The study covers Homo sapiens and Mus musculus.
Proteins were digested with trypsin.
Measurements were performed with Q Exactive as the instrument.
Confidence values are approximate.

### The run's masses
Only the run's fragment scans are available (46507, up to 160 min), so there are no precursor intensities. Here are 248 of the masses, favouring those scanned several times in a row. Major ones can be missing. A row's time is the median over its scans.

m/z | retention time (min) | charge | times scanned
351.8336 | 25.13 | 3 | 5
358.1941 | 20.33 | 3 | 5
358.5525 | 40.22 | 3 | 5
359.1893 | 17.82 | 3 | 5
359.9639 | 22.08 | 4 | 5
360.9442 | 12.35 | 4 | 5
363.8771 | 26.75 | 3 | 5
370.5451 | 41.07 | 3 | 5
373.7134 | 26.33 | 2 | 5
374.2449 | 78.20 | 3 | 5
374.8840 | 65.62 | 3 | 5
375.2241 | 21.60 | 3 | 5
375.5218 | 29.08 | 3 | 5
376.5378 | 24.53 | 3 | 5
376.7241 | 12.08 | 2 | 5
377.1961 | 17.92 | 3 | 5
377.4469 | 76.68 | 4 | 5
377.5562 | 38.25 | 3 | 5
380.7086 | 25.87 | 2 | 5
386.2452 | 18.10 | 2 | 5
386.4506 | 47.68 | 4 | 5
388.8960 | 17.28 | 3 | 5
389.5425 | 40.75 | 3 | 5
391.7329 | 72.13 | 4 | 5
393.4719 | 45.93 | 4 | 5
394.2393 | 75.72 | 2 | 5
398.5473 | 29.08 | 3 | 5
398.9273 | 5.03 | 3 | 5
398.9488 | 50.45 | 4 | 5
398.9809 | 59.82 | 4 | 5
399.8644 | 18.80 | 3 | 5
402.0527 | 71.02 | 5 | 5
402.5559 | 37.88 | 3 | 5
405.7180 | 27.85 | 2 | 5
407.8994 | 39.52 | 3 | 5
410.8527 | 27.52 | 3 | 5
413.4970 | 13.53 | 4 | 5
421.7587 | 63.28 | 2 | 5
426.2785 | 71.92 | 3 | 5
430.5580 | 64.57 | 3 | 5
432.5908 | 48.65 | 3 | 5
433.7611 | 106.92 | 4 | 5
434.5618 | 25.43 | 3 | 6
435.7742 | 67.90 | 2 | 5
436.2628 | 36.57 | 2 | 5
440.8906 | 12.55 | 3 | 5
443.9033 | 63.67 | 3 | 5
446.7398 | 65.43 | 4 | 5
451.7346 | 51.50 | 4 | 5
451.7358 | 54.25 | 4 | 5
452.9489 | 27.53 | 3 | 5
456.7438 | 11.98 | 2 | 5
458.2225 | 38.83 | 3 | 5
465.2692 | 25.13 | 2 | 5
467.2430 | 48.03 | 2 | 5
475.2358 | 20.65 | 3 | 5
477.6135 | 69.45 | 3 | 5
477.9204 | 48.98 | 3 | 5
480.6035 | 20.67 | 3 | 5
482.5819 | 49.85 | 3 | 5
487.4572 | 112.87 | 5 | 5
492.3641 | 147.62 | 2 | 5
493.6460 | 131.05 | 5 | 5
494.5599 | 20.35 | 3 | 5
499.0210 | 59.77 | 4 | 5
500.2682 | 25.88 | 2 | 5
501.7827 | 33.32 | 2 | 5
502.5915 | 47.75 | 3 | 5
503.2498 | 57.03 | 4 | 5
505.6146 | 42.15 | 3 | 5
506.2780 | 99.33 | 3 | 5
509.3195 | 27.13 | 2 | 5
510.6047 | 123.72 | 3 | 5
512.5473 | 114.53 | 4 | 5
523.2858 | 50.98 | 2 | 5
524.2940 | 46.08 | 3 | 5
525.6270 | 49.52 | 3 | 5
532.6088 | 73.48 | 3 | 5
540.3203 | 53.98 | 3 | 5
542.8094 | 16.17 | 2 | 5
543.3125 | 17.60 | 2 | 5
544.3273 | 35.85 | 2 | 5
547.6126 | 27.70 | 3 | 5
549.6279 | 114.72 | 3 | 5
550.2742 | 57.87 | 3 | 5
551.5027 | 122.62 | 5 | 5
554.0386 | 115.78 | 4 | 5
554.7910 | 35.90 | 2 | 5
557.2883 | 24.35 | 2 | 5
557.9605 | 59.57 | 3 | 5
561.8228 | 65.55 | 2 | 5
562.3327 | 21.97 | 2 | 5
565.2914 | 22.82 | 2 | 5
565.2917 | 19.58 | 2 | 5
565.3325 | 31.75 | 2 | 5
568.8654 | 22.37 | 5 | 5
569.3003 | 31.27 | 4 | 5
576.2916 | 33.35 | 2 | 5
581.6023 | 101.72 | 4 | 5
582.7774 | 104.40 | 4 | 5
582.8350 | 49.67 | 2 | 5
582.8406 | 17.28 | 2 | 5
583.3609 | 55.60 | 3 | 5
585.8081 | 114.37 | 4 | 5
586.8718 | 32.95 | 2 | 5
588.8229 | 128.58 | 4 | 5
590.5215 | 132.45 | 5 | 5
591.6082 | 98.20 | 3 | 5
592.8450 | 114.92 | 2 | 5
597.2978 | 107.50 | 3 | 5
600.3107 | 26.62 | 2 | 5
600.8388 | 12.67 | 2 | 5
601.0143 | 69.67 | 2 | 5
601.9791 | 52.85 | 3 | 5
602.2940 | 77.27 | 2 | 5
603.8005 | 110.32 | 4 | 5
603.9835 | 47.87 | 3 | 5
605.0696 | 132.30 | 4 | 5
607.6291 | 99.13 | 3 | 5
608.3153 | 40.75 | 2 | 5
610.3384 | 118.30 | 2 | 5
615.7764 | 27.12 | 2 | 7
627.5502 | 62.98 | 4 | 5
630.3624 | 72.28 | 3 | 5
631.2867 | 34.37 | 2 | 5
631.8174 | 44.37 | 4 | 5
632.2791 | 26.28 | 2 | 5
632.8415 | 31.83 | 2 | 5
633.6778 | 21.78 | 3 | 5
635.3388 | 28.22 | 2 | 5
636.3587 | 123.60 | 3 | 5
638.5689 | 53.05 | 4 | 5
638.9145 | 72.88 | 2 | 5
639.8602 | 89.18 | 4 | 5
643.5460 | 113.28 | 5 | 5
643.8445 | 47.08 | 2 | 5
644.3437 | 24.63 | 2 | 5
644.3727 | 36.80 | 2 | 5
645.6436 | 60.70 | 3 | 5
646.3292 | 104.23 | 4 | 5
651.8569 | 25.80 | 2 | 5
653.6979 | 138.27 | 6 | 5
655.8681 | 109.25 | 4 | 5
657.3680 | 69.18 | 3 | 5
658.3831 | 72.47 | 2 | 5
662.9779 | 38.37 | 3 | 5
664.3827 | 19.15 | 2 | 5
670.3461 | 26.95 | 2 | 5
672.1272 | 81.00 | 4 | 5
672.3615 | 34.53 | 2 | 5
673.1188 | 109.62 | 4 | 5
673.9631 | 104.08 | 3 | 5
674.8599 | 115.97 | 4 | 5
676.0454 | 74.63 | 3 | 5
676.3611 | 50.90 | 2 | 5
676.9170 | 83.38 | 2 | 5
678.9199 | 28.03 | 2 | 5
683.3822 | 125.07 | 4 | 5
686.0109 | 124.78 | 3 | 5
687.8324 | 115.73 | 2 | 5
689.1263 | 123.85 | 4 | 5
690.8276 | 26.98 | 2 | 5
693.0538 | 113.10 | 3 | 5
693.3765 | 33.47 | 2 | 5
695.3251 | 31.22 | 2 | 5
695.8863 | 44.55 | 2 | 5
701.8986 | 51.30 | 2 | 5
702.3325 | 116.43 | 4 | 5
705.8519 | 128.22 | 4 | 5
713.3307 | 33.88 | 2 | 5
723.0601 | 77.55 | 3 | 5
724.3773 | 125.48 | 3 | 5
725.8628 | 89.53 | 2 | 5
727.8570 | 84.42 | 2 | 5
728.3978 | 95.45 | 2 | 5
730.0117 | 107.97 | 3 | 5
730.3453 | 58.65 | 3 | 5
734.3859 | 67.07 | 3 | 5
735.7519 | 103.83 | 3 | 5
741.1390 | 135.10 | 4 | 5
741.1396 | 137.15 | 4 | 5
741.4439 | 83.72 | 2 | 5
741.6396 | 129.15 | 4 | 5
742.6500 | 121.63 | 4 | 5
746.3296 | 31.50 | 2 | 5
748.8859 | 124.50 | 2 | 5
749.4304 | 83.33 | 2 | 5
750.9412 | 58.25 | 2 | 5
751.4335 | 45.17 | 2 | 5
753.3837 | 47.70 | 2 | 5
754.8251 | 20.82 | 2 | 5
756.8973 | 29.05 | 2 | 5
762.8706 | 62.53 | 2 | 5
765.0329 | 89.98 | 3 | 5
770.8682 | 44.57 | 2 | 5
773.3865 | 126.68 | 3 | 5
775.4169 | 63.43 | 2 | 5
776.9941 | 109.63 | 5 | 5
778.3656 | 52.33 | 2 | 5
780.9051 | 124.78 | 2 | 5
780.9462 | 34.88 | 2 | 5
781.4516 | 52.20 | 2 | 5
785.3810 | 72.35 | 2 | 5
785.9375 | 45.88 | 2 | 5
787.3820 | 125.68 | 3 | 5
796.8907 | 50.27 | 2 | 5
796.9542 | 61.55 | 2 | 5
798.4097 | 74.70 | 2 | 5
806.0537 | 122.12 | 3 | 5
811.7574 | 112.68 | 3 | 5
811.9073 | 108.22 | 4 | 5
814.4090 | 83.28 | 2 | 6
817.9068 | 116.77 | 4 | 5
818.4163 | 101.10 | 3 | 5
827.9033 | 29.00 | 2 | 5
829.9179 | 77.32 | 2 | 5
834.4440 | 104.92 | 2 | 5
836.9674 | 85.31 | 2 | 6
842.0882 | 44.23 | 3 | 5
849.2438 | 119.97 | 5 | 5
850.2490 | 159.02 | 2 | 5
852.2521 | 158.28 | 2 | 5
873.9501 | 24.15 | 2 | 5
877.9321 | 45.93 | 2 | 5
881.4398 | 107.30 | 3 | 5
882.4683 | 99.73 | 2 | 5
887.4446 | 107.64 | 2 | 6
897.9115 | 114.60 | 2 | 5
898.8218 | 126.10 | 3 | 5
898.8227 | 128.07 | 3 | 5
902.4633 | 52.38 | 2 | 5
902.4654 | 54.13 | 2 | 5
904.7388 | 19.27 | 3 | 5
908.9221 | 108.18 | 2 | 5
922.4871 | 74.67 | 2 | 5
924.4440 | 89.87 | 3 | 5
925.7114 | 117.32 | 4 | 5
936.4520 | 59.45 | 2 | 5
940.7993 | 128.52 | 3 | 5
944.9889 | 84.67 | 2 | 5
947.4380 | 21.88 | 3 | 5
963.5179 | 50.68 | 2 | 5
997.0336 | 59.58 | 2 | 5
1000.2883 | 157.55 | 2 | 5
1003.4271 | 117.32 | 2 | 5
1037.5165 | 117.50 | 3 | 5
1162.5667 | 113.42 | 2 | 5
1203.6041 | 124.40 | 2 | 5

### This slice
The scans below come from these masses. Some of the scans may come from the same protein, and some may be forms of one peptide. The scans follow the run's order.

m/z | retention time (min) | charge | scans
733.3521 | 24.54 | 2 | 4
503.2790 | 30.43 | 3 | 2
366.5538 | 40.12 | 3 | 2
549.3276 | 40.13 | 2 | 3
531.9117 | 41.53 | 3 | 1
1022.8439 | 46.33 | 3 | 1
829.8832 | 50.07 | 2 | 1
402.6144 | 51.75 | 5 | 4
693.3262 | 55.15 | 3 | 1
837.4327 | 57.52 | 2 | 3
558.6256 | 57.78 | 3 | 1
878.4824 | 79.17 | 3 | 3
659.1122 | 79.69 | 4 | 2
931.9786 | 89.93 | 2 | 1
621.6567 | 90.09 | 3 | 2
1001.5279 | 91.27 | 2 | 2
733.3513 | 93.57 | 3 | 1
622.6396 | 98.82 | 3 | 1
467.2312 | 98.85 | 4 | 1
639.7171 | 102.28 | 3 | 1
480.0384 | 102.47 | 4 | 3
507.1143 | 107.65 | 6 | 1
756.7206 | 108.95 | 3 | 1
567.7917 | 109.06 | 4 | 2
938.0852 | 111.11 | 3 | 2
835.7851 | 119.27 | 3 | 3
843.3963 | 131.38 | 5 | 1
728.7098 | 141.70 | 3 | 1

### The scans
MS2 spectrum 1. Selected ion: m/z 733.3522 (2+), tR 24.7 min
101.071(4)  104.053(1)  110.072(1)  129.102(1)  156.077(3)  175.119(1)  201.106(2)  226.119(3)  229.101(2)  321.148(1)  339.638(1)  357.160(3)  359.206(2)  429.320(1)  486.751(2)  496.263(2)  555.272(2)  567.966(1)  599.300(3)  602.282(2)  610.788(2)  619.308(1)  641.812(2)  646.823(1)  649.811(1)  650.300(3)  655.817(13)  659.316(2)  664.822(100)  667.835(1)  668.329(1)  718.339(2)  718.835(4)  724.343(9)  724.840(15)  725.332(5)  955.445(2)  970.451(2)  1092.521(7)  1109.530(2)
Likeliest peptide: MPQPSSGRESPRH - probable
From: Isoform 2 of NADH dehydrogenase [ubiquinone] flavoprotein 3, mitochondrial (NDUFV3, P56181-2) (or a close relative)
Ions assigned: 101.071 [Imm-Q] | 104.053 [Imm-M] | 110.072 [Imm-H] | 156.077 [y1] | 201.106 [a2] | 229.101 [b2] | 357.160 [b3] | 496.263 [y4] | 555.272 [y10++] | 610.788 [y11-NH3++] | 619.308 [y11++] | 646.823 [b12-H2O++] | 655.817 [b12++] | 659.316 [y12-NH3++] | 667.835 [y12++] | 724.343 [prec-H2O++] | 724.840 [prec-NH3++] | 970.451 [b9] | 1092.521 [y10-NH3] | 1109.530 [y10]

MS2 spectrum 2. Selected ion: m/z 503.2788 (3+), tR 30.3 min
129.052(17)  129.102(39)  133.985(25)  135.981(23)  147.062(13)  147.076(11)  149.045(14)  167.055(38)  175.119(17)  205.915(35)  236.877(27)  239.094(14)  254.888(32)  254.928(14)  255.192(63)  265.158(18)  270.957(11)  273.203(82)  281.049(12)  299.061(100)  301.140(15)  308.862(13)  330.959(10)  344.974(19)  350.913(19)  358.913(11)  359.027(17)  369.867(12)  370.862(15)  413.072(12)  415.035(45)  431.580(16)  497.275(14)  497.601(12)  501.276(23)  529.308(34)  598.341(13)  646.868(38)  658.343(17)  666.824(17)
Likeliest peptide: QSPPKNVVEPKER - probable
From: Isoform 2 of NADH dehydrogenase [ubiquinone] flavoprotein 3, mitochondrial (NDUFV3, P56181-2)
Ions assigned: 175.119 [y1] | 265.158 [y4++] | 431.580 [y11+++] | 497.275 [prec-H2O+++] | 497.601 [prec-NH3+++] | 529.308 [y4] | 598.341 [y10++] | 646.868 [y11++]

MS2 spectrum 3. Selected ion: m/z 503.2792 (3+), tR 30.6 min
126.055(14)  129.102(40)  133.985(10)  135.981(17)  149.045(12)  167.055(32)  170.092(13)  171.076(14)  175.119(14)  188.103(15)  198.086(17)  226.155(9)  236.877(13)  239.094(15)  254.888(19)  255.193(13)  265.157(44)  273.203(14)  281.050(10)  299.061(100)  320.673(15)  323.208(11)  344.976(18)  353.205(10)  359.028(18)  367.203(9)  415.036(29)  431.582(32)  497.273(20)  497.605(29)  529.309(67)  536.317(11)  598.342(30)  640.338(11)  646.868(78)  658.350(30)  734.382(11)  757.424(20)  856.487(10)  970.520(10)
Same precursor as scan 2 and at about the same time. The peaks in common include scan 2's y1, y4, y4++, y10++, y11++ and y11+++.
Likeliest peptide: QSPPKNVVEPKER - confident
From: Isoform 2 of NADH dehydrogenase [ubiquinone] flavoprotein 3, mitochondrial (NDUFV3, P56181-2)
Ions assigned: 175.119 [y1] | 188.103 [a2] | 198.086 [b2-H2O] | 226.155 [int(PK)] | 265.157 [y4++] | 320.673 [y5-H2O++] | 323.208 [int(PPK)] | 367.203 [b7-H2O++] | 431.582 [y11+++] | 497.273 [prec-H2O+++] | 497.605 [prec-NH3+++] | 529.309 [y4] | 536.317 [int(PPKNV)] | 598.342 [y10++] | 640.338 [y5-H2O] | 646.868 [y11++] | 658.350 [y5] | 734.382 [b7-NH3] | 757.424 [y6] | 856.487 [y7]

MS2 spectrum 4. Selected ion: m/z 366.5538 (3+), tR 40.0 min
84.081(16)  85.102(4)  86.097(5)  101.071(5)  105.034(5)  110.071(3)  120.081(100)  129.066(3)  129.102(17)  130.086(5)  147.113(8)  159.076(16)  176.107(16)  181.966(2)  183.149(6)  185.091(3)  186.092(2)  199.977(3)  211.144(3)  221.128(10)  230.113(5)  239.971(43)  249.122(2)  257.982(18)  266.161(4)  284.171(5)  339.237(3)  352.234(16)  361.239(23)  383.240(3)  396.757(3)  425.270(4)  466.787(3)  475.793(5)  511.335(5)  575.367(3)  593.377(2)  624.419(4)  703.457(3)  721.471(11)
Likeliest peptide: FTGAPLKVHK - confident
From: Metaxin-1 (MTX1, Q13505)
Ions assigned: 84.081 [Imm-K-NH3] | 86.097 [Imm-L/I] | 101.071 [int(GA-CO)] | 110.071 [Imm-H] | 120.081 [Imm-F] | 129.066 [int(GA)] | 129.102 [y1-H2O] | 130.086 [y1-NH3] | 147.113 [y1] | 159.076 [int(TG)] | 183.149 [int(PL-CO)] | 211.144 [int(PL)] | 221.128 [a2] | 230.113 [int(TGA)] | 249.122 [b2] | 266.161 [y2-H2O] | 284.171 [y2] | 339.237 [int(PLK)] | 361.239 [y6++] | 383.240 [y3] | 396.757 [y7++] | 425.270 [y8++] | 466.787 [y9-H2O++] | 475.793 [y9++] | 511.335 [y4] | 575.367 [int(PLKVH)] | 624.419 [y5] | 721.471 [y6]

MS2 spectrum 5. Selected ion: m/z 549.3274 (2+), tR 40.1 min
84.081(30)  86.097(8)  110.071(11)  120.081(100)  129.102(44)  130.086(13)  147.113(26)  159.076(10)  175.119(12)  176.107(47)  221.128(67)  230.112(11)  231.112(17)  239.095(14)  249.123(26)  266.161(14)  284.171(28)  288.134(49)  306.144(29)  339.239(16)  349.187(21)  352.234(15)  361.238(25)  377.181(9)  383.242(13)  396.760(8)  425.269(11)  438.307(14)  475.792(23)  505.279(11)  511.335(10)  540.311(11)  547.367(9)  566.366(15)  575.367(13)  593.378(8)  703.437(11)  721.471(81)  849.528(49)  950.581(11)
The same neutral mass as scan 4, at another charge and at about the same time. Recurring here: scan 4's y2, y3, y4, y6, y6++, y7++, y8++ and y9++.
Likeliest peptide: FTGAPLKVHK - confident
From: Metaxin-1 (MTX1, Q13505)
Ions assigned: 84.081 [Imm-K-NH3] | 86.097 [Imm-L/I] | 110.071 [Imm-H] | 120.081 [Imm-F] | 129.102 [y1-H2O] | 130.086 [y1-NH3] | 147.113 [y1] | 159.076 [int(TG)] | 221.128 [a2] | 230.112 [int(TGA)] | 231.112 [b2-H2O] | 249.123 [b2] | 266.161 [y2-H2O] | 284.171 [y2] | 288.134 [b3-H2O] | 306.144 [b3] | 339.239 [int(PLK)] | 349.187 [a4] | 361.238 [y6++] | 377.181 [b4] | 383.242 [y3] | 396.760 [y7++] | 425.269 [y8++] | 438.307 [int(PLKV)] | 475.792 [y9++] | 511.335 [y4] | 575.367 [int(PLKVH)] | 721.471 [y6] | 849.528 [y8] | 950.581 [y9]

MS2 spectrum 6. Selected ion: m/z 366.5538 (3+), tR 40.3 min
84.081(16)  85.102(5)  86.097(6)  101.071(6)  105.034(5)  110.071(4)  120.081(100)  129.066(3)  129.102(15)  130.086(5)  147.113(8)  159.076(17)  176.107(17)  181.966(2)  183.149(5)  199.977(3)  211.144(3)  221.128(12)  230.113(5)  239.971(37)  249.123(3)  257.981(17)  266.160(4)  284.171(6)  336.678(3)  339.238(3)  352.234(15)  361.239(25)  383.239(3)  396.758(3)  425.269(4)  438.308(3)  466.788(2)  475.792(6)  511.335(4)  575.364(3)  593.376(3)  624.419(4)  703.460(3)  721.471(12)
The same precursor as scan 4 and at about the same time. Recurring here: that scan's y3, y4, y5, y6, y6++, y7++, y8++ and y9++.
Likeliest peptide: FTGAPLKVHK - confident
From: Metaxin-1 (MTX1, Q13505)
Ions assigned: 84.081 [Imm-K-NH3] | 86.097 [Imm-L/I] | 101.071 [int(GA-CO)] | 110.071 [Imm-H] | 120.081 [Imm-F] | 129.066 [int(GA)] | 129.102 [y1-H2O] | 130.086 [y1-NH3] | 147.113 [y1] | 159.076 [int(TG)] | 183.149 [int(PL-CO)] | 211.144 [int(PL)] | 221.128 [a2] | 230.113 [int(TGA)] | 249.123 [b2] | 266.160 [y2-H2O] | 284.171 [y2] | 339.238 [int(PLK)] | 361.239 [y6++] | 383.239 [y3] | 396.758 [y7++] | 425.269 [y8++] | 438.308 [int(PLKV)] | 466.788 [y9-H2O++] | 475.792 [y9++] | 511.335 [y4] | 575.364 [int(PLKVH)] | 624.419 [y5] | 721.471 [y6]

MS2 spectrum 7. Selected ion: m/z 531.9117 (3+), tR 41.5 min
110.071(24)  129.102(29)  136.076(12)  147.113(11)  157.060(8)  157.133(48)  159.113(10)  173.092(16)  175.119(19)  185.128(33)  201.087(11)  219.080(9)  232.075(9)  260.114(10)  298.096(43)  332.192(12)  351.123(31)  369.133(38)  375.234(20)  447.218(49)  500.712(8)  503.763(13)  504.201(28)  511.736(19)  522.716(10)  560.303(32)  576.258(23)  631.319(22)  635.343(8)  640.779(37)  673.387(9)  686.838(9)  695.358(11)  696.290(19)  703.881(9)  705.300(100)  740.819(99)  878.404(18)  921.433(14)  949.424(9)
Likeliest peptide: LAEEESC(cam)REDVTR - confident
From: Golgi apparatus protein 1 (GLG1, Q92896)
Ions assigned: 157.133 [a2] | 173.092 [int(AE-CO)] | 175.119 [y1] | 185.128 [b2] | 201.087 [int(AE)] | 375.234 [y3] | 511.736 [y8++] | 576.258 [y9++] | 640.779 [y10++] | 696.290 [y11-H2O++] | 705.300 [y11++] | 740.819 [y12++]

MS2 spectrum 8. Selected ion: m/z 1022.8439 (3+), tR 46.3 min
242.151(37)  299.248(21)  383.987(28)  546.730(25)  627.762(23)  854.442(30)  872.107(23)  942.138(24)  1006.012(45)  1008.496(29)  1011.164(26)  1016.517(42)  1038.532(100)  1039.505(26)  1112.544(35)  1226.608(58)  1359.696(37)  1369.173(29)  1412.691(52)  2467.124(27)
Likeliest peptide: LQSGEVTKEERQPASAQSTPSTTPHSSPK as its M+1 isotope - possible
From: Putative monooxygenase p33MONOX (KIAA1191, Q96A73), if the peptide is right
Ions assigned: 242.151 [b2] | 854.442 [y8] | 942.138 [y27+++] | 1016.517 [prec-H2O+++] | 1038.532 [y10] | 1226.608 [y12] | 1369.173 [y26++] | 1412.691 [y27++]

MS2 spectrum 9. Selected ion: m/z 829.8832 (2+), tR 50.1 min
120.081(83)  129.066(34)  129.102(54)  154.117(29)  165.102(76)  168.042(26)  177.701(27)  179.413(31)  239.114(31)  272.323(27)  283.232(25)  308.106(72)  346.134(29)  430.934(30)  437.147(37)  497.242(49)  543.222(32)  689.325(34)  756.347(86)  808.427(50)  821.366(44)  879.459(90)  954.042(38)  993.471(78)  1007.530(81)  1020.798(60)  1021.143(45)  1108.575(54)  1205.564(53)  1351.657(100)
Likeliest peptide: FC(cam)ENTQAGEGRVYK - confident
From: Golgi apparatus protein 1 (GLG1, Q92896)
Ions assigned: 120.081 [Imm-F] | 129.066 [int(AG)] | 129.102 [y1-H2O] | 308.106 [b2] | 437.147 [b3] | 756.347 [y13++] | 808.427 [y7] | 821.366 [prec-NH3++] | 879.459 [y8] | 1007.530 [y9] | 1108.575 [y10] | 1351.657 [y12]

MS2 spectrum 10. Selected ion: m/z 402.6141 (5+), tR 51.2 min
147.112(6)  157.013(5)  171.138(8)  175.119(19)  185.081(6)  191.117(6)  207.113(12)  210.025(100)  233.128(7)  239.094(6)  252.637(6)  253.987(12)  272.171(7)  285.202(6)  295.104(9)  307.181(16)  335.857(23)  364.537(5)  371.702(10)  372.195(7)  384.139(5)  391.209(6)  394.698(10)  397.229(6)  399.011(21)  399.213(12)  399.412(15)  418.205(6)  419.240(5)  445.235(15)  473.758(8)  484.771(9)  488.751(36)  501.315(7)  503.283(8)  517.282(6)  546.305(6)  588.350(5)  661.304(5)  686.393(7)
Likeliest peptide: GGLRKPEASHSFENRAPR - probable
From: Isoform 2 of NADH dehydrogenase [ubiquinone] flavoprotein 3, mitochondrial (NDUFV3, P56181-2)
Ions assigned: 175.119 [y1] | 272.171 [y2] | 307.181 [y5++] | 371.702 [y6++] | 391.209 [y17^5] | 399.011 [prec-H2O^5] | 399.213 [prec-NH3^5] | 399.412 [prec-NH3^5 M+1] | 445.235 [y7++] | 488.751 [y8++] | 517.282 [b10++]

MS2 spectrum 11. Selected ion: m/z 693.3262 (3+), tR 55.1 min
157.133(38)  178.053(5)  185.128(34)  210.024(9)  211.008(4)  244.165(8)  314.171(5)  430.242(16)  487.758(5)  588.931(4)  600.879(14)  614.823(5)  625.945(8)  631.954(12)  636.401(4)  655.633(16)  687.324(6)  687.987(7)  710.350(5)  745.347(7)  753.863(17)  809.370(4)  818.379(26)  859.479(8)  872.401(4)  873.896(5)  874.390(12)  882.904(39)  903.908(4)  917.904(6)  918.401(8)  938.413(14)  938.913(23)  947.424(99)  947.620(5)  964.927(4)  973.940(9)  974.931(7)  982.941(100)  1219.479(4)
Against scan 7, the neutral mass is about 484.24 Da heavier. Shared peaks include scan 7's b2. Moved by the same mass, divided by the ion's charge: that scan's y3 to 859.479 (y7 here), y8++ to 753.863 (y12++ here), y9++ to 818.379 (y13++ here), y10++ to 882.904 (y14++ here), y11++ to 947.424 (y15++ here).
Likeliest peptide: LAEEESC(cam)REDVTRVC(cam)PK - confident
From: Golgi apparatus protein 1 (GLG1, Q92896)
Ions assigned: 157.133 [a2] | 185.128 [b2] | 244.165 [y2] | 314.171 [b3] | 430.242 [y7++] | 487.758 [y8++] | 631.954 [y15+++] | 655.633 [y16+++] | 687.324 [prec-H2O+++] | 710.350 [y11++] | 745.347 [y12-NH3++] | 753.863 [y12++] | 809.370 [y13-H2O++] | 818.379 [y13++] | 859.479 [y7] | 873.896 [y14-H2O++] | 874.390 [y14-NH3++] | 882.904 [y14++] | 917.904 [b15++] | 918.401 [b15++ M+1] | 938.413 [y15-H2O++] | 938.913 [y15-NH3++] | 947.424 [y15++] | 973.940 [y16-H2O++] | 982.941 [y16++] | 1219.479 [b10]

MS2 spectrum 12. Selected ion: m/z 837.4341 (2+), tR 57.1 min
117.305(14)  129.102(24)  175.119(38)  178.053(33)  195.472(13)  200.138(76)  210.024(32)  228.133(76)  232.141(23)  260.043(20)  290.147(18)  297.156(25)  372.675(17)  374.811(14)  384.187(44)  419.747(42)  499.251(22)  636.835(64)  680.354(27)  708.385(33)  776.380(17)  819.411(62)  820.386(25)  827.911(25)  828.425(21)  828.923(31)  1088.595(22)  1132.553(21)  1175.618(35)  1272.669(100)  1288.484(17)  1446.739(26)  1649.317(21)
Likeliest peptide: NLSSPSSYPPAVNKGR - confident
From: Isoform 2 of NADH dehydrogenase [ubiquinone] flavoprotein 3, mitochondrial (NDUFV3, P56181-2)
Ions assigned: 175.119 [y1] | 200.138 [a2] | 228.133 [b2] | 232.141 [y2] | 297.156 [b3-H2O] | 384.187 [b4-H2O] | 419.747 [y8++] | 499.251 [b5] | 636.835 [y12++] | 680.354 [y13++] | 828.425 [prec-H2O++] | 828.923 [prec-NH3++] | 1088.595 [y10] | 1175.618 [y11] | 1272.669 [y12] | 1446.739 [y14]

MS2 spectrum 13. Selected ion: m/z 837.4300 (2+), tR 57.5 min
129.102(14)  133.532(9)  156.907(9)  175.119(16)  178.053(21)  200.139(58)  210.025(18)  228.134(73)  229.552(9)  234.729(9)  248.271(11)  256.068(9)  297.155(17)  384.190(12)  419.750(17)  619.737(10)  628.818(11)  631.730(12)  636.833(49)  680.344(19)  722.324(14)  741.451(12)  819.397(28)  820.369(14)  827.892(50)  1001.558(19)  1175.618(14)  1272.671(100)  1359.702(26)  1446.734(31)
Same precursor as scan 12 and at about the same time. Recurring here: scan 12's b2, y1, y8++, y11, y12, y12++ and y14.
Likeliest peptide: NLSSPSSYPPAVNKGR - probable
From: Isoform 2 of NADH dehydrogenase [ubiquinone] flavoprotein 3, mitochondrial (NDUFV3, P56181-2)
Ions assigned: 175.119 [y1] | 200.139 [a2] | 228.134 [b2] | 297.155 [b3-H2O] | 384.190 [b4-H2O] | 419.750 [y8++] | 636.833 [y12++] | 1001.558 [y9] | 1175.618 [y11] | 1272.671 [y12] | 1359.702 [y13] | 1446.734 [y14]

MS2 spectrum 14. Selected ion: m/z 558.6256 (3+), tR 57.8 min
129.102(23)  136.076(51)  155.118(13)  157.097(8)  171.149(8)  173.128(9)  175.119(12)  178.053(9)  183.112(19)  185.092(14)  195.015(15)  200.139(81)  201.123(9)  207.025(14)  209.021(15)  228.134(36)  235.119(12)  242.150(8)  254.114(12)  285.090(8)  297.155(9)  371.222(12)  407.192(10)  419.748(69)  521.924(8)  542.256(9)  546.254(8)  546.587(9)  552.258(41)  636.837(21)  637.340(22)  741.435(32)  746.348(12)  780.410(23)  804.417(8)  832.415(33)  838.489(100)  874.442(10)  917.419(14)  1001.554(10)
The same neutral mass as scan 12, in a different charge state. The peaks in common include scan 12's b2, y1, y8++ and y12++.
Likeliest peptide: NLSSPSSYPPAVNKGR - probable
From: Isoform 2 of NADH dehydrogenase [ubiquinone] flavoprotein 3, mitochondrial (NDUFV3, P56181-2)
Ions assigned: 136.076 [Imm-Y] | 157.097 [int(SP-CO)] | 173.128 [int(LS-CO)] | 175.119 [y1] | 183.112 [int(LS-H2O)] | 185.092 [int(SP)] | 200.139 [a2] | 201.123 [int(LS)] | 228.134 [b2] | 297.155 [b3-H2O] | 371.222 [y7++] | 419.748 [y8++] | 636.837 [y12++] | 637.340 [y12++ M+1] | 741.435 [y7] | 780.410 [y15++] | 838.489 [y8] | 1001.554 [y9]

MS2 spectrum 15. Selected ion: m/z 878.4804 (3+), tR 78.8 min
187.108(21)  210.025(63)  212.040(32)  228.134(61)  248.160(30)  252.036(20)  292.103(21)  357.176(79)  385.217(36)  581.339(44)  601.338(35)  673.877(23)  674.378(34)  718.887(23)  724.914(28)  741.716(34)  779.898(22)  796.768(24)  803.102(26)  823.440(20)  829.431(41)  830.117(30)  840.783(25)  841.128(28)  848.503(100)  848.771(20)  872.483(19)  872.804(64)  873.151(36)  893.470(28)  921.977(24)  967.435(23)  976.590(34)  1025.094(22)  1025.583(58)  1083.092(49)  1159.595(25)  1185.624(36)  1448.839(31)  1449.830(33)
Likeliest peptide: LNEIDKESQKPFEVKGPLPVHTK - confident
From: Isoform 2 of NADH dehydrogenase [ubiquinone] flavoprotein 3, mitochondrial (NDUFV3, P56181-2)
Ions assigned: 228.134 [b2] | 248.160 [y2] | 357.176 [b3] | 385.217 [y3] | 581.339 [y5] | 724.914 [y13++] | 779.898 [b13++] | 829.431 [b14++] | 840.783 [y22+++] | 848.503 [y8] | 872.483 [prec-H2O+++] | 872.804 [prec-NH3+++] | 893.470 [b15++] | 921.977 [b16++] | 976.590 [y9] | 1025.094 [y18++] | 1185.624 [b10] | 1448.839 [y13] | 1449.830 [y13 M+1]

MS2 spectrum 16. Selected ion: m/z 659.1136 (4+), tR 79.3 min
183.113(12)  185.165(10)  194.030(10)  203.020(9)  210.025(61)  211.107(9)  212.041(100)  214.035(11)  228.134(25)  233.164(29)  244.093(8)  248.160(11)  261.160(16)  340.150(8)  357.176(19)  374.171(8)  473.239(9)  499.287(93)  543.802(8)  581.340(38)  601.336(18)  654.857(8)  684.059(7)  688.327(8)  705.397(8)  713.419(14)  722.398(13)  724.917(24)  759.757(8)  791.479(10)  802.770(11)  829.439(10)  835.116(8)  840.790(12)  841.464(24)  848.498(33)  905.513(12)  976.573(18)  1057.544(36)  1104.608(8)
Same neutral mass as scan 15, in a different charge state. The peaks in common include scan 15's b2, b3, y2, y5, y8, y13++ and y22+++.
Likeliest peptide: LNEIDKESQKPFEVKGPLPVHTK - probable
From: Isoform 2 of NADH dehydrogenase [ubiquinone] flavoprotein 3, mitochondrial (NDUFV3, P56181-2)
Ions assigned: 211.107 [b2-NH3] | 228.134 [b2] | 248.160 [y2] | 340.150 [b3-NH3] | 357.176 [b3] | 374.171 [int(PFE)] | 473.239 [int(PFEV)] | 581.340 [y5] | 601.336 [int(PFEVK)] | 654.857 [prec-NH3++++] | 724.917 [y13++] | 759.757 [y20+++] | 791.479 [y7] | 802.770 [y21+++] | 840.790 [y22+++] | 848.498 [y8]

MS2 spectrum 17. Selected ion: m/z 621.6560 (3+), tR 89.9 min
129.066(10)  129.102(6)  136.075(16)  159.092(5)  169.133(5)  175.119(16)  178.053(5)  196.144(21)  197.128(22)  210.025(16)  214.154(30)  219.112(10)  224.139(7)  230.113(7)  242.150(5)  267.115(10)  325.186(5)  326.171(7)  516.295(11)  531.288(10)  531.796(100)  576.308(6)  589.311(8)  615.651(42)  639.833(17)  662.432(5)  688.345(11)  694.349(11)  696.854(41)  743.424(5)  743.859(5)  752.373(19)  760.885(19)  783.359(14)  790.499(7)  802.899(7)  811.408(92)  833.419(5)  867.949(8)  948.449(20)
Likeliest peptide: QITQNTDYRLNPMLR - confident
From: Golgi apparatus protein 1 (GLG1, Q92896)
Ions assigned: 136.075 [Imm-Y] | 175.119 [y1] | 214.154 [a2] | 224.139 [b2-H2O] | 230.113 [int(TQ)] | 242.150 [b2] | 325.186 [b3-H2O] | 326.171 [b3-NH3] | 516.295 [y4] | 531.796 [y8++] | 589.311 [y9++] | 615.651 [prec-H2O+++] | 639.833 [y10++] | 688.345 [y11-NH3++] | 696.854 [y11++] | 743.424 [y6] | 752.373 [y12-NH3++] | 760.885 [y12++] | 783.359 [b7-H2O] | 802.899 [y13-NH3++] | 811.408 [y13++] | 867.949 [y14++]

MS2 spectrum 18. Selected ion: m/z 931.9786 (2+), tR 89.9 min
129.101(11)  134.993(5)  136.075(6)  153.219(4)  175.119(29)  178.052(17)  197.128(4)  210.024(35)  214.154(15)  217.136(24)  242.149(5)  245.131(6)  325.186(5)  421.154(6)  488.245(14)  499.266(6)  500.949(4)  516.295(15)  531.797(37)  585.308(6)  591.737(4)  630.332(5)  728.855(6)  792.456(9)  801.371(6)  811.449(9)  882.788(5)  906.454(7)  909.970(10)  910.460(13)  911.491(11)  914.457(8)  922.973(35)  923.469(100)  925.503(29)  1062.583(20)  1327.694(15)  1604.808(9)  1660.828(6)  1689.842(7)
The same neutral mass as scan 17, at another charge and at about the same time. Recurring here: that scan's b2, y1, y4 and y8++.
Likeliest peptide: QITQNTDYRLNPMLR - probable
From: Golgi apparatus protein 1 (GLG1, Q92896)
Ions assigned: 136.075 [Imm-Y] | 175.119 [y1] | 214.154 [a2] | 217.136 [int(ML-CO)] | 242.149 [b2] | 245.131 [int(ML)] | 325.186 [b3-H2O] | 499.266 [y4-NH3] | 516.295 [y4] | 531.797 [y8++] | 630.332 [y5] | 801.371 [b7] | 922.973 [prec-H2O++] | 923.469 [prec-NH3++] | 1062.583 [y8]

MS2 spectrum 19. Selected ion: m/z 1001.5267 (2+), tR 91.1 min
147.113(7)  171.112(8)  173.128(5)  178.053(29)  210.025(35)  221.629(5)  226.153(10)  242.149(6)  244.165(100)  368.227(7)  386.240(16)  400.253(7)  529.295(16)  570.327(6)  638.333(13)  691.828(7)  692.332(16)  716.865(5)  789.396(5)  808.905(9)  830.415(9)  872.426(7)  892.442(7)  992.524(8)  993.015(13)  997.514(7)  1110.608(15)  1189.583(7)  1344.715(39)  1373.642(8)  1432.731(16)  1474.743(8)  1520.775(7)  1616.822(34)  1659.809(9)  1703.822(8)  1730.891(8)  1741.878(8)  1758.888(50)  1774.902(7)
Likeliest peptide: KVASPSPSGSVLFTDEGVPK - confident
From: Isoform 2 of NADH dehydrogenase [ubiquinone] flavoprotein 3, mitochondrial (NDUFV3, P56181-2)
Ions assigned: 147.113 [y1] | 171.112 [int(VA)] | 226.153 [y2-H2O] | 244.165 [y2] | 368.227 [b4-H2O] | 386.240 [b4] | 400.253 [y4] | 529.295 [y5] | 570.327 [b6] | 716.865 [y14++] | 808.905 [y16++] | 830.415 [b17++] | 892.442 [y8] | 992.524 [prec-H2O++] | 993.015 [prec-NH3++] | 997.514 [b11] | 1110.608 [b12] | 1432.731 [y14] | 1616.822 [y16] | 1659.809 [b17] | 1703.822 [y17] | 1730.891 [a18] | 1741.878 [b18-NH3] | 1758.888 [b18] | 1774.902 [y18]

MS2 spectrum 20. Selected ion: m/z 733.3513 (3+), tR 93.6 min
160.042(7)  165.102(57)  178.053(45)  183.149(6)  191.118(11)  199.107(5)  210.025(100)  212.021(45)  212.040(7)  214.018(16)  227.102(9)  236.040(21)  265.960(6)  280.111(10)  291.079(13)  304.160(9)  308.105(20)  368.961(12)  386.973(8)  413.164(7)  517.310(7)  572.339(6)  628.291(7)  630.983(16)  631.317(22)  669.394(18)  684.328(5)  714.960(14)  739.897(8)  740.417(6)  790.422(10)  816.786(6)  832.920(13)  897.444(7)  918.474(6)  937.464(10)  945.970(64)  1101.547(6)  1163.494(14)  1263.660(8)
Likeliest peptide: FC(cam)PEADSKTMLQC(cam)LKQNK - probable
From: Golgi apparatus protein 1 (GLG1, Q92896)
Ions assigned: 280.111 [a2] | 308.105 [b2] | 413.164 [int(PEAD)] | 517.310 [y4] | 628.291 [int(PEADSK)] | 630.983 [y16+++] | 631.317 [y16+++ M+1] | 684.328 [y17+++] | 739.897 [y12++] | 790.422 [y6] | 832.920 [y14++] | 897.444 [y15++] | 918.474 [y7] | 937.464 [y16-NH3++] | 945.970 [y16++] | 1263.660 [y10]

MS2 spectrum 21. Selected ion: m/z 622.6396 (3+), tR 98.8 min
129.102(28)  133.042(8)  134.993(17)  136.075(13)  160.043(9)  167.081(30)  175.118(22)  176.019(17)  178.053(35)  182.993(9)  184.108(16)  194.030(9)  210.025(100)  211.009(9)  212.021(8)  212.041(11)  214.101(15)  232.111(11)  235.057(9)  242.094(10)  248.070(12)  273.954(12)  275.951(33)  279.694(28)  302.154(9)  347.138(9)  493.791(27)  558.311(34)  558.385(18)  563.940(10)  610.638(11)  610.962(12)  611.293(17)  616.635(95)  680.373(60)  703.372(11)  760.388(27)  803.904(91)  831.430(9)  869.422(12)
Likeliest peptide: QMSC(cam)LMEALEDKRVR - confident
From: Golgi apparatus protein 1 (GLG1, Q92896)
Ions assigned: 133.042 [Imm-C(cam)] | 175.118 [y1] | 232.111 [a2] | 242.094 [b2-H2O] | 248.070 [int(SC(cam))] | 279.694 [y4++] | 347.138 [b3] | 493.791 [y8++] | 558.311 [y9++] | 558.385 [y4] | 616.635 [prec-H2O+++] | 680.373 [y11++] | 760.388 [y12++] | 803.904 [y13++] | 869.422 [y14++]

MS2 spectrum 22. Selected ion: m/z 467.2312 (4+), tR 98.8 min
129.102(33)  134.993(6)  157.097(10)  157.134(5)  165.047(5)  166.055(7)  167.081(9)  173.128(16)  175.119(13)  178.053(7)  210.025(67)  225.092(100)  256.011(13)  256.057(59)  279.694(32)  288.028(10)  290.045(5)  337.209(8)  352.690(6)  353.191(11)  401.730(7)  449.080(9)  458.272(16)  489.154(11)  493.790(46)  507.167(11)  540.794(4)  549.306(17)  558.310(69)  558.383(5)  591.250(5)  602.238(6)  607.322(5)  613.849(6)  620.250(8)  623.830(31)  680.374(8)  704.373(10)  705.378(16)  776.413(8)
Same neutral mass as scan 21, at another charge and at about the same time. Recurring here: that scan's y1, y4, y4++, y8++, y9++ and y11++.
Likeliest peptide: QMSC(cam)LMEALEDKRVR - confident
From: Golgi apparatus protein 1 (GLG1, Q92896)
Ions assigned: 175.119 [y1] | 279.694 [y4++] | 337.209 [y5++] | 401.730 [y6++] | 458.272 [y7++] | 489.154 [b4-H2O] | 493.790 [y8++] | 507.167 [b4] | 549.306 [y9-H2O++] | 558.310 [y9++] | 558.383 [y4] | 602.238 [b5-H2O] | 620.250 [b5] | 623.830 [y10++] | 680.374 [y11++]

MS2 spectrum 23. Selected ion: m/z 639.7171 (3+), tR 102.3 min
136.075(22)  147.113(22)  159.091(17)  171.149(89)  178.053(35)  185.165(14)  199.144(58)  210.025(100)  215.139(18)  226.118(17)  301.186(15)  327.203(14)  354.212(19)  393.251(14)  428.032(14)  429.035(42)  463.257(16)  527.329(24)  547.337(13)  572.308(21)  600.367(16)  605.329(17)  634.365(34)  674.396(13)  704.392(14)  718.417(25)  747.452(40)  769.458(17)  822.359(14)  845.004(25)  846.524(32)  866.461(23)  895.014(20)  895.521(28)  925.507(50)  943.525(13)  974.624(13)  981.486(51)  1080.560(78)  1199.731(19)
Likeliest peptide: KTLVEFPQKVLSPFRK - confident
From: Isoform 2 of NADH dehydrogenase [ubiquinone] flavoprotein 3, mitochondrial (NDUFV3, P56181-2)
Ions assigned: 147.113 [y1] | 354.212 [int(PQK)] | 463.257 [b8-H2O++] | 547.337 [y4] | 600.367 [y10++] | 634.365 [y5] | 718.417 [b6] | 747.452 [y6] | 846.524 [y7] | 895.014 [y15++] | 895.521 [y15++ M+1] | 925.507 [b8-H2O] | 943.525 [b8] | 974.624 [y8] | 1199.731 [y10]
Likely co-fragmented peptide: VVVDSDSLAFVK, 2+, precursor 639.85. Ions: 199.144 [b2] | 393.251 [y3] | 866.461 [y8] | 981.486 [y9] | 1080.560 [y10]

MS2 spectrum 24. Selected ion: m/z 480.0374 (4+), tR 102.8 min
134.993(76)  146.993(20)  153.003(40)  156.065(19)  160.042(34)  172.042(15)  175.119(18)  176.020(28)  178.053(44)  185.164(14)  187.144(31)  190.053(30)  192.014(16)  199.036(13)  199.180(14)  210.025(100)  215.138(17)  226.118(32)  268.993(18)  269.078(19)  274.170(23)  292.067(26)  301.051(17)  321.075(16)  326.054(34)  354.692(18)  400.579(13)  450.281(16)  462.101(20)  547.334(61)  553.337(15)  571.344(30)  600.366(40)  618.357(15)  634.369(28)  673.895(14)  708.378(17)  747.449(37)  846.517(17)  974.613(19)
The same neutral mass as scan 23, at another charge. Shared peaks include scan 23's y4, y5, y6, y7, y8 and y10++.
Likeliest peptide: KTLVEFPQKVLSPFRK - confident
From: Isoform 2 of NADH dehydrogenase [ubiquinone] flavoprotein 3, mitochondrial (NDUFV3, P56181-2)
Ions assigned: 274.170 [y4++] | 400.579 [y10+++] | 450.281 [y3] | 547.334 [y4] | 553.337 [b5-H2O] | 571.344 [b5] | 600.366 [y10++] | 634.369 [y5] | 673.895 [y11++] | 747.449 [y6] | 846.517 [y7] | 974.613 [y8]

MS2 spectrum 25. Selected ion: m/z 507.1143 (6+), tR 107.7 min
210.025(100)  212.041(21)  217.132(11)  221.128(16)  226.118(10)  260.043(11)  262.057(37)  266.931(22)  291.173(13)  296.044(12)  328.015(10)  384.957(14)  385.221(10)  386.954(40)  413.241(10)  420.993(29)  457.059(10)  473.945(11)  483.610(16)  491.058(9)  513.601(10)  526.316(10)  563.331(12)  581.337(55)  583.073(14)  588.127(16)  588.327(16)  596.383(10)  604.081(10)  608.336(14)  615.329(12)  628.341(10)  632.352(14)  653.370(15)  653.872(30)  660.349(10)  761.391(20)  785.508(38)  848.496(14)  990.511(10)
Relative to scan 16, this peptide measures about 404.22 Da heavier. Recurring here: scan 16's y5 and y8. Moved by the same mass: scan 16's b2 to 632.352 (b5 here), b3 to 761.391 (b6 here).
Likeliest peptide: TFRLNEIDKESQKPFEVKGPLPVHTK - probable
From: Isoform 2 of NADH dehydrogenase [ubiquinone] flavoprotein 3, mitochondrial (NDUFV3, P56181-2)
Ions assigned: 221.128 [a2] | 291.173 [y5++] | 385.221 [y3] | 483.610 [y13+++] | 526.316 [y14+++] | 563.331 [y5-H2O] | 581.337 [y5] | 608.336 [prec^5] | 615.329 [b5-NH3] | 632.352 [b5] | 761.391 [b6] | 848.496 [y8]

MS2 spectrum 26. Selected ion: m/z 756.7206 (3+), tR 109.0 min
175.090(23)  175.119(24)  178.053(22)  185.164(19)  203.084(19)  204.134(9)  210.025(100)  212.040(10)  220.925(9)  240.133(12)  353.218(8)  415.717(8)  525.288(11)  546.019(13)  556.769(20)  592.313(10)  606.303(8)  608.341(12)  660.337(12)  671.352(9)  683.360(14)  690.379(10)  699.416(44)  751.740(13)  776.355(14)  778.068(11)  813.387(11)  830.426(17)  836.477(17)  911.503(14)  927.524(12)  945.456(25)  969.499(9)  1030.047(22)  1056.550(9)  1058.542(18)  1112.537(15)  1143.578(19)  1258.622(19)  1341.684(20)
Likeliest peptide: MAEDPAALKPPKMDIPVMEGK - probable
From: Putative monooxygenase p33MONOX (KIAA1191, Q96A73)
Ions assigned: 175.090 [a2] | 203.084 [b2] | 204.134 [y2] | 660.337 [y6] | 671.352 [y12++] | 911.503 [y17++] | 1341.684 [y12]

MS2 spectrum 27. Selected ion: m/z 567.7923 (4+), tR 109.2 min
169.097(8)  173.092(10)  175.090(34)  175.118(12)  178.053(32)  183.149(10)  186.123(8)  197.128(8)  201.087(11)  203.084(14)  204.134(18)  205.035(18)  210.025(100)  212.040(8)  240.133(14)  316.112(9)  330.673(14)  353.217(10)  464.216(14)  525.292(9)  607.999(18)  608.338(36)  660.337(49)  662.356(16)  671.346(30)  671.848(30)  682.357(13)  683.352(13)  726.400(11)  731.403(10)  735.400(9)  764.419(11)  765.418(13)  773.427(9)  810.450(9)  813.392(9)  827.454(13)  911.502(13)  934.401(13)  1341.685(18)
The same neutral mass as scan 26, in a different charge state and at about the same time. Recurring here: scan 26's b2, y2, y6, y12, y12++ and y17++.
Likeliest peptide: MAEDPAALKPPKMDIPVMEGK - probable
From: Putative monooxygenase p33MONOX (KIAA1191, Q96A73)
Ions assigned: 175.090 [a2] | 186.123 [y2-H2O] | 203.084 [b2] | 204.134 [y2] | 240.133 [int(PAA)] | 316.112 [int(AED)] | 330.673 [y6++] | 353.217 [int(PAAL)] | 464.216 [y4] | 607.999 [y17+++] | 608.338 [y17+++ M+1] | 660.337 [y6] | 671.346 [y12++] | 671.848 [y12++ M+1] | 682.357 [int(PPKMDI)] | 735.400 [y13++] | 773.427 [y7] | 827.454 [y15++] | 911.502 [y17++] | 1341.685 [y12]

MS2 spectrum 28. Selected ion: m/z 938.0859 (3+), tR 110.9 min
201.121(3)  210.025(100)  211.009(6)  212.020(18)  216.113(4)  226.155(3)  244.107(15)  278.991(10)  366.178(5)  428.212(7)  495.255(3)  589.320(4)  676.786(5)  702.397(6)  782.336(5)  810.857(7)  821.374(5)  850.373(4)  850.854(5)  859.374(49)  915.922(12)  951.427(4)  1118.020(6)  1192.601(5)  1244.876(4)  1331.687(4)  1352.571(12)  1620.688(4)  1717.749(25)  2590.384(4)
Likeliest peptide: GWFTSGSSTALPGPNPSTMDSGSGDKDR - probable
From: Putative monooxygenase p33MONOX (KIAA1191, Q96A73)
Ions assigned: 216.113 [a2] | 244.107 [b2] | 366.178 [int(PGPN)] | 676.786 [y13++] | 782.336 [y15++] | 810.857 [y16++] | 821.374 [y8] | 850.373 [y17-H2O++] | 850.854 [y17-NH3++] | 859.374 [y17++] | 915.922 [y18++] | 951.427 [y19++] | 1352.571 [y13] | 1620.688 [y16] | 1717.749 [y17]

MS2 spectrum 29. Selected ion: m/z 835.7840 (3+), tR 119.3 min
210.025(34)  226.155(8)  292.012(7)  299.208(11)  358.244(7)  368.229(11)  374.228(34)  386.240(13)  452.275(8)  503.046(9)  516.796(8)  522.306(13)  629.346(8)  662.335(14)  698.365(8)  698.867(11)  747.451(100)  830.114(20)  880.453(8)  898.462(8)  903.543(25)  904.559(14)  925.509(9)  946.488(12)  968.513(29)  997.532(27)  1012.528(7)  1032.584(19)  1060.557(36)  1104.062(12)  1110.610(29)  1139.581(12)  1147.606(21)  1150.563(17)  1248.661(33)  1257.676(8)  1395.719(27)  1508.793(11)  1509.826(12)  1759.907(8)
Against scan 19, this peptide measures about 503.29 Da heavier. Shared peaks include that scan's b4, b11 and b12. Moved by the same mass, divided by the ion's charge: scan 19's y2 to 747.451 (y6 here), y4 to 903.543 (y8 here), y5 to 1032.584 (y9 here), y8 to 1395.719 (y12 here), y14++ to 968.513 (y18++ here).
Likeliest peptide: KVASPSPSGSVLFTDEGVPKFLSR - confident
From: Isoform 2 of NADH dehydrogenase [ubiquinone] flavoprotein 3, mitochondrial (NDUFV3, P56181-2)
Ions assigned: 226.155 [int(PK)] | 299.208 [b3] | 358.244 [a4] | 368.229 [b4-H2O] | 374.228 [y6++] | 386.240 [b4] | 452.275 [y8++] | 516.796 [y9++] | 522.306 [y4] | 629.346 [b13++] | 698.365 [y12++] | 698.867 [y12++ M+1] | 747.451 [y6] | 830.114 [prec-NH3+++] | 880.453 [b10-H2O] | 898.462 [b10] | 903.543 [y8] | 968.513 [y18++] | 997.532 [b11] | 1032.584 [y9] | 1060.557 [y20++] | 1104.062 [y21++] | 1110.610 [b12] | 1139.581 [y22++] | 1147.606 [y10] | 1248.661 [y11] | 1257.676 [b13] | 1395.719 [y12] | 1508.793 [y13]

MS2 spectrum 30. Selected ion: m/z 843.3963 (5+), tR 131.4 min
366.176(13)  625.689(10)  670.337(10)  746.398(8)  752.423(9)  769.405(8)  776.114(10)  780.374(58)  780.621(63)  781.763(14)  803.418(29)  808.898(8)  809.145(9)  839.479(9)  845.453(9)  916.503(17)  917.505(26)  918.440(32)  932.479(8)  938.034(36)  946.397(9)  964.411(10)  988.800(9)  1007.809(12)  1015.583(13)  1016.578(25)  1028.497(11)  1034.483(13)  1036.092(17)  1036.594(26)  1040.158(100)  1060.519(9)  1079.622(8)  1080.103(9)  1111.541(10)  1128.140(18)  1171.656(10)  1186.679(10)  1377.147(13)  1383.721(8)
Likeliest peptide: GWFTSGSSTALPGPNPSTMDSGSGDKDRNLSDKWSLFGPR - possible
From: Putative monooxygenase p33MONOX (KIAA1191, Q96A73), if the peptide is right
Ions assigned: 366.176 [int(PGPN)] | 918.440 [y25+++] | 964.411 [b10-H2O] | 988.800 [y27+++] | 1007.809 [b30+++] | 1040.158 [y29+++] | 1111.541 [y20++] | 1377.147 [y25++]

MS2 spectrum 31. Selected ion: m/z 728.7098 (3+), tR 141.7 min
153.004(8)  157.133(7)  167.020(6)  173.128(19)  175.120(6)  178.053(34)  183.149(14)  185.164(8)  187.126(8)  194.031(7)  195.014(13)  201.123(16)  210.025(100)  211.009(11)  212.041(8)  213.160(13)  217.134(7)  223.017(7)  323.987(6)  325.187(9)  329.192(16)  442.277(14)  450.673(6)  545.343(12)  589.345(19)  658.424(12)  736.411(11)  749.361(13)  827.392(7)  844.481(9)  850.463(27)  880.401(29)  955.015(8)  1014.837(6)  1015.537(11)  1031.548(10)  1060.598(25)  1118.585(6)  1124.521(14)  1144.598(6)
Likeliest peptide: KWYAEAMPFPLNFFLPGR - confident
From: Metaxin-1 (MTX1, Q13505)
Ions assigned: 175.120 [y1] | 325.187 [int(PLN)] | 329.192 [y3] | 442.277 [y4] | 589.345 [y5] | 736.411 [y6] | 749.361 [b6] | 850.463 [y7] | 880.401 [b7] | 1060.598 [y9] | 1124.521 [b9]

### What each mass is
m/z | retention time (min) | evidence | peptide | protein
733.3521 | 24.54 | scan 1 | MPQPSSGRESPRH | NDUFV3 (or a close relative)
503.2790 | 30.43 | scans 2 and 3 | QSPPKNVVEPKER | NDUFV3
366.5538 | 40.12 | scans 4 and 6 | FTGAPLKVHK | MTX1
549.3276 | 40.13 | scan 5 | FTGAPLKVHK | MTX1
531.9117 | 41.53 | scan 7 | LAEEESC(cam)REDVTR | GLG1
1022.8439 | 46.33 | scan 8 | LQSGEVTKEERQPASAQSTPSTTPHSSPK as its M+1 isotope (uncertain) | KIAA1191, if the peptide is right
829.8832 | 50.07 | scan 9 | FC(cam)ENTQAGEGRVYK | GLG1
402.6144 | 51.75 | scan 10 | GGLRKPEASHSFENRAPR | NDUFV3
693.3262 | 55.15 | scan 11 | LAEEESC(cam)REDVTRVC(cam)PK | GLG1
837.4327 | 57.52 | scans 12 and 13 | NLSSPSSYPPAVNKGR | NDUFV3
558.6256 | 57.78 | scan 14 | NLSSPSSYPPAVNKGR | NDUFV3
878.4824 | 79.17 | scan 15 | LNEIDKESQKPFEVKGPLPVHTK | NDUFV3
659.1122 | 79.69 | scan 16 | LNEIDKESQKPFEVKGPLPVHTK | NDUFV3
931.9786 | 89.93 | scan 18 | QITQNTDYRLNPMLR | GLG1
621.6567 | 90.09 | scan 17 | QITQNTDYRLNPMLR | GLG1
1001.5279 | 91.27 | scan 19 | KVASPSPSGSVLFTDEGVPK | NDUFV3
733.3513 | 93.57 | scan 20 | FC(cam)PEADSKTMLQC(cam)LKQNK | GLG1
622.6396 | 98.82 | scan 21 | QMSC(cam)LMEALEDKRVR | GLG1
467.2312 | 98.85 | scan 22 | QMSC(cam)LMEALEDKRVR | GLG1
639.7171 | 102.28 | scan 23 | KTLVEFPQKVLSPFRK | NDUFV3
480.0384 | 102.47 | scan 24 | KTLVEFPQKVLSPFRK | NDUFV3
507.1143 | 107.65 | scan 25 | TFRLNEIDKESQKPFEVKGPLPVHTK | NDUFV3
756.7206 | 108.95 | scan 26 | MAEDPAALKPPKMDIPVMEGK | KIAA1191
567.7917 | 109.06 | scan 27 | MAEDPAALKPPKMDIPVMEGK | KIAA1191
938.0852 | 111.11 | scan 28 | GWFTSGSSTALPGPNPSTMDSGSGDKDR | KIAA1191
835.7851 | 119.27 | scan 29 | KVASPSPSGSVLFTDEGVPKFLSR | NDUFV3
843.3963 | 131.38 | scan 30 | GWFTSGSSTALPGPNPSTMDSGSGDKDRNLSDKWSLFGPR (uncertain) | KIAA1191, if the peptide is right
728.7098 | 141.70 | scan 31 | KWYAEAMPFPLNFFLPGR | MTX1

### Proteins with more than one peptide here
- Scans 1, 2, 3, 10, 12, 13, 14, 15, 16, 19, 23, 24, 25 and 29: 9 peptides of Isoform 2 of NADH dehydrogenase [ubiquinone] flavoprotein 3, mitochondrial (NDUFV3, P56181-2). These scans cover residues 52-64, 79-134, 183-200, 271-296 and 461-473 of its 473 residues. 1 of the peptides could also come from a close relative.
- Scans 4, 5, 6 and 31: 2 peptides of Metaxin-1 (MTX1, Q13505). These scans cover residues 181-190 and 274-291 of its 466 residues.
- Scans 7, 9, 11, 17, 18, 20, 21 and 22: 6 peptides of Golgi apparatus protein 1 (GLG1, Q92896). These scans cover residues 112-128, 323-336, 891-908, 925-939 and 1089-1103 of its 1179 residues.
- Scans 26, 27 and 28: 2 peptides of Putative monooxygenase p33MONOX (KIAA1191, Q96A73). These scans cover residues 190-217 and 263-283 of its 305 residues. Scans 8 and 30 may belong here too.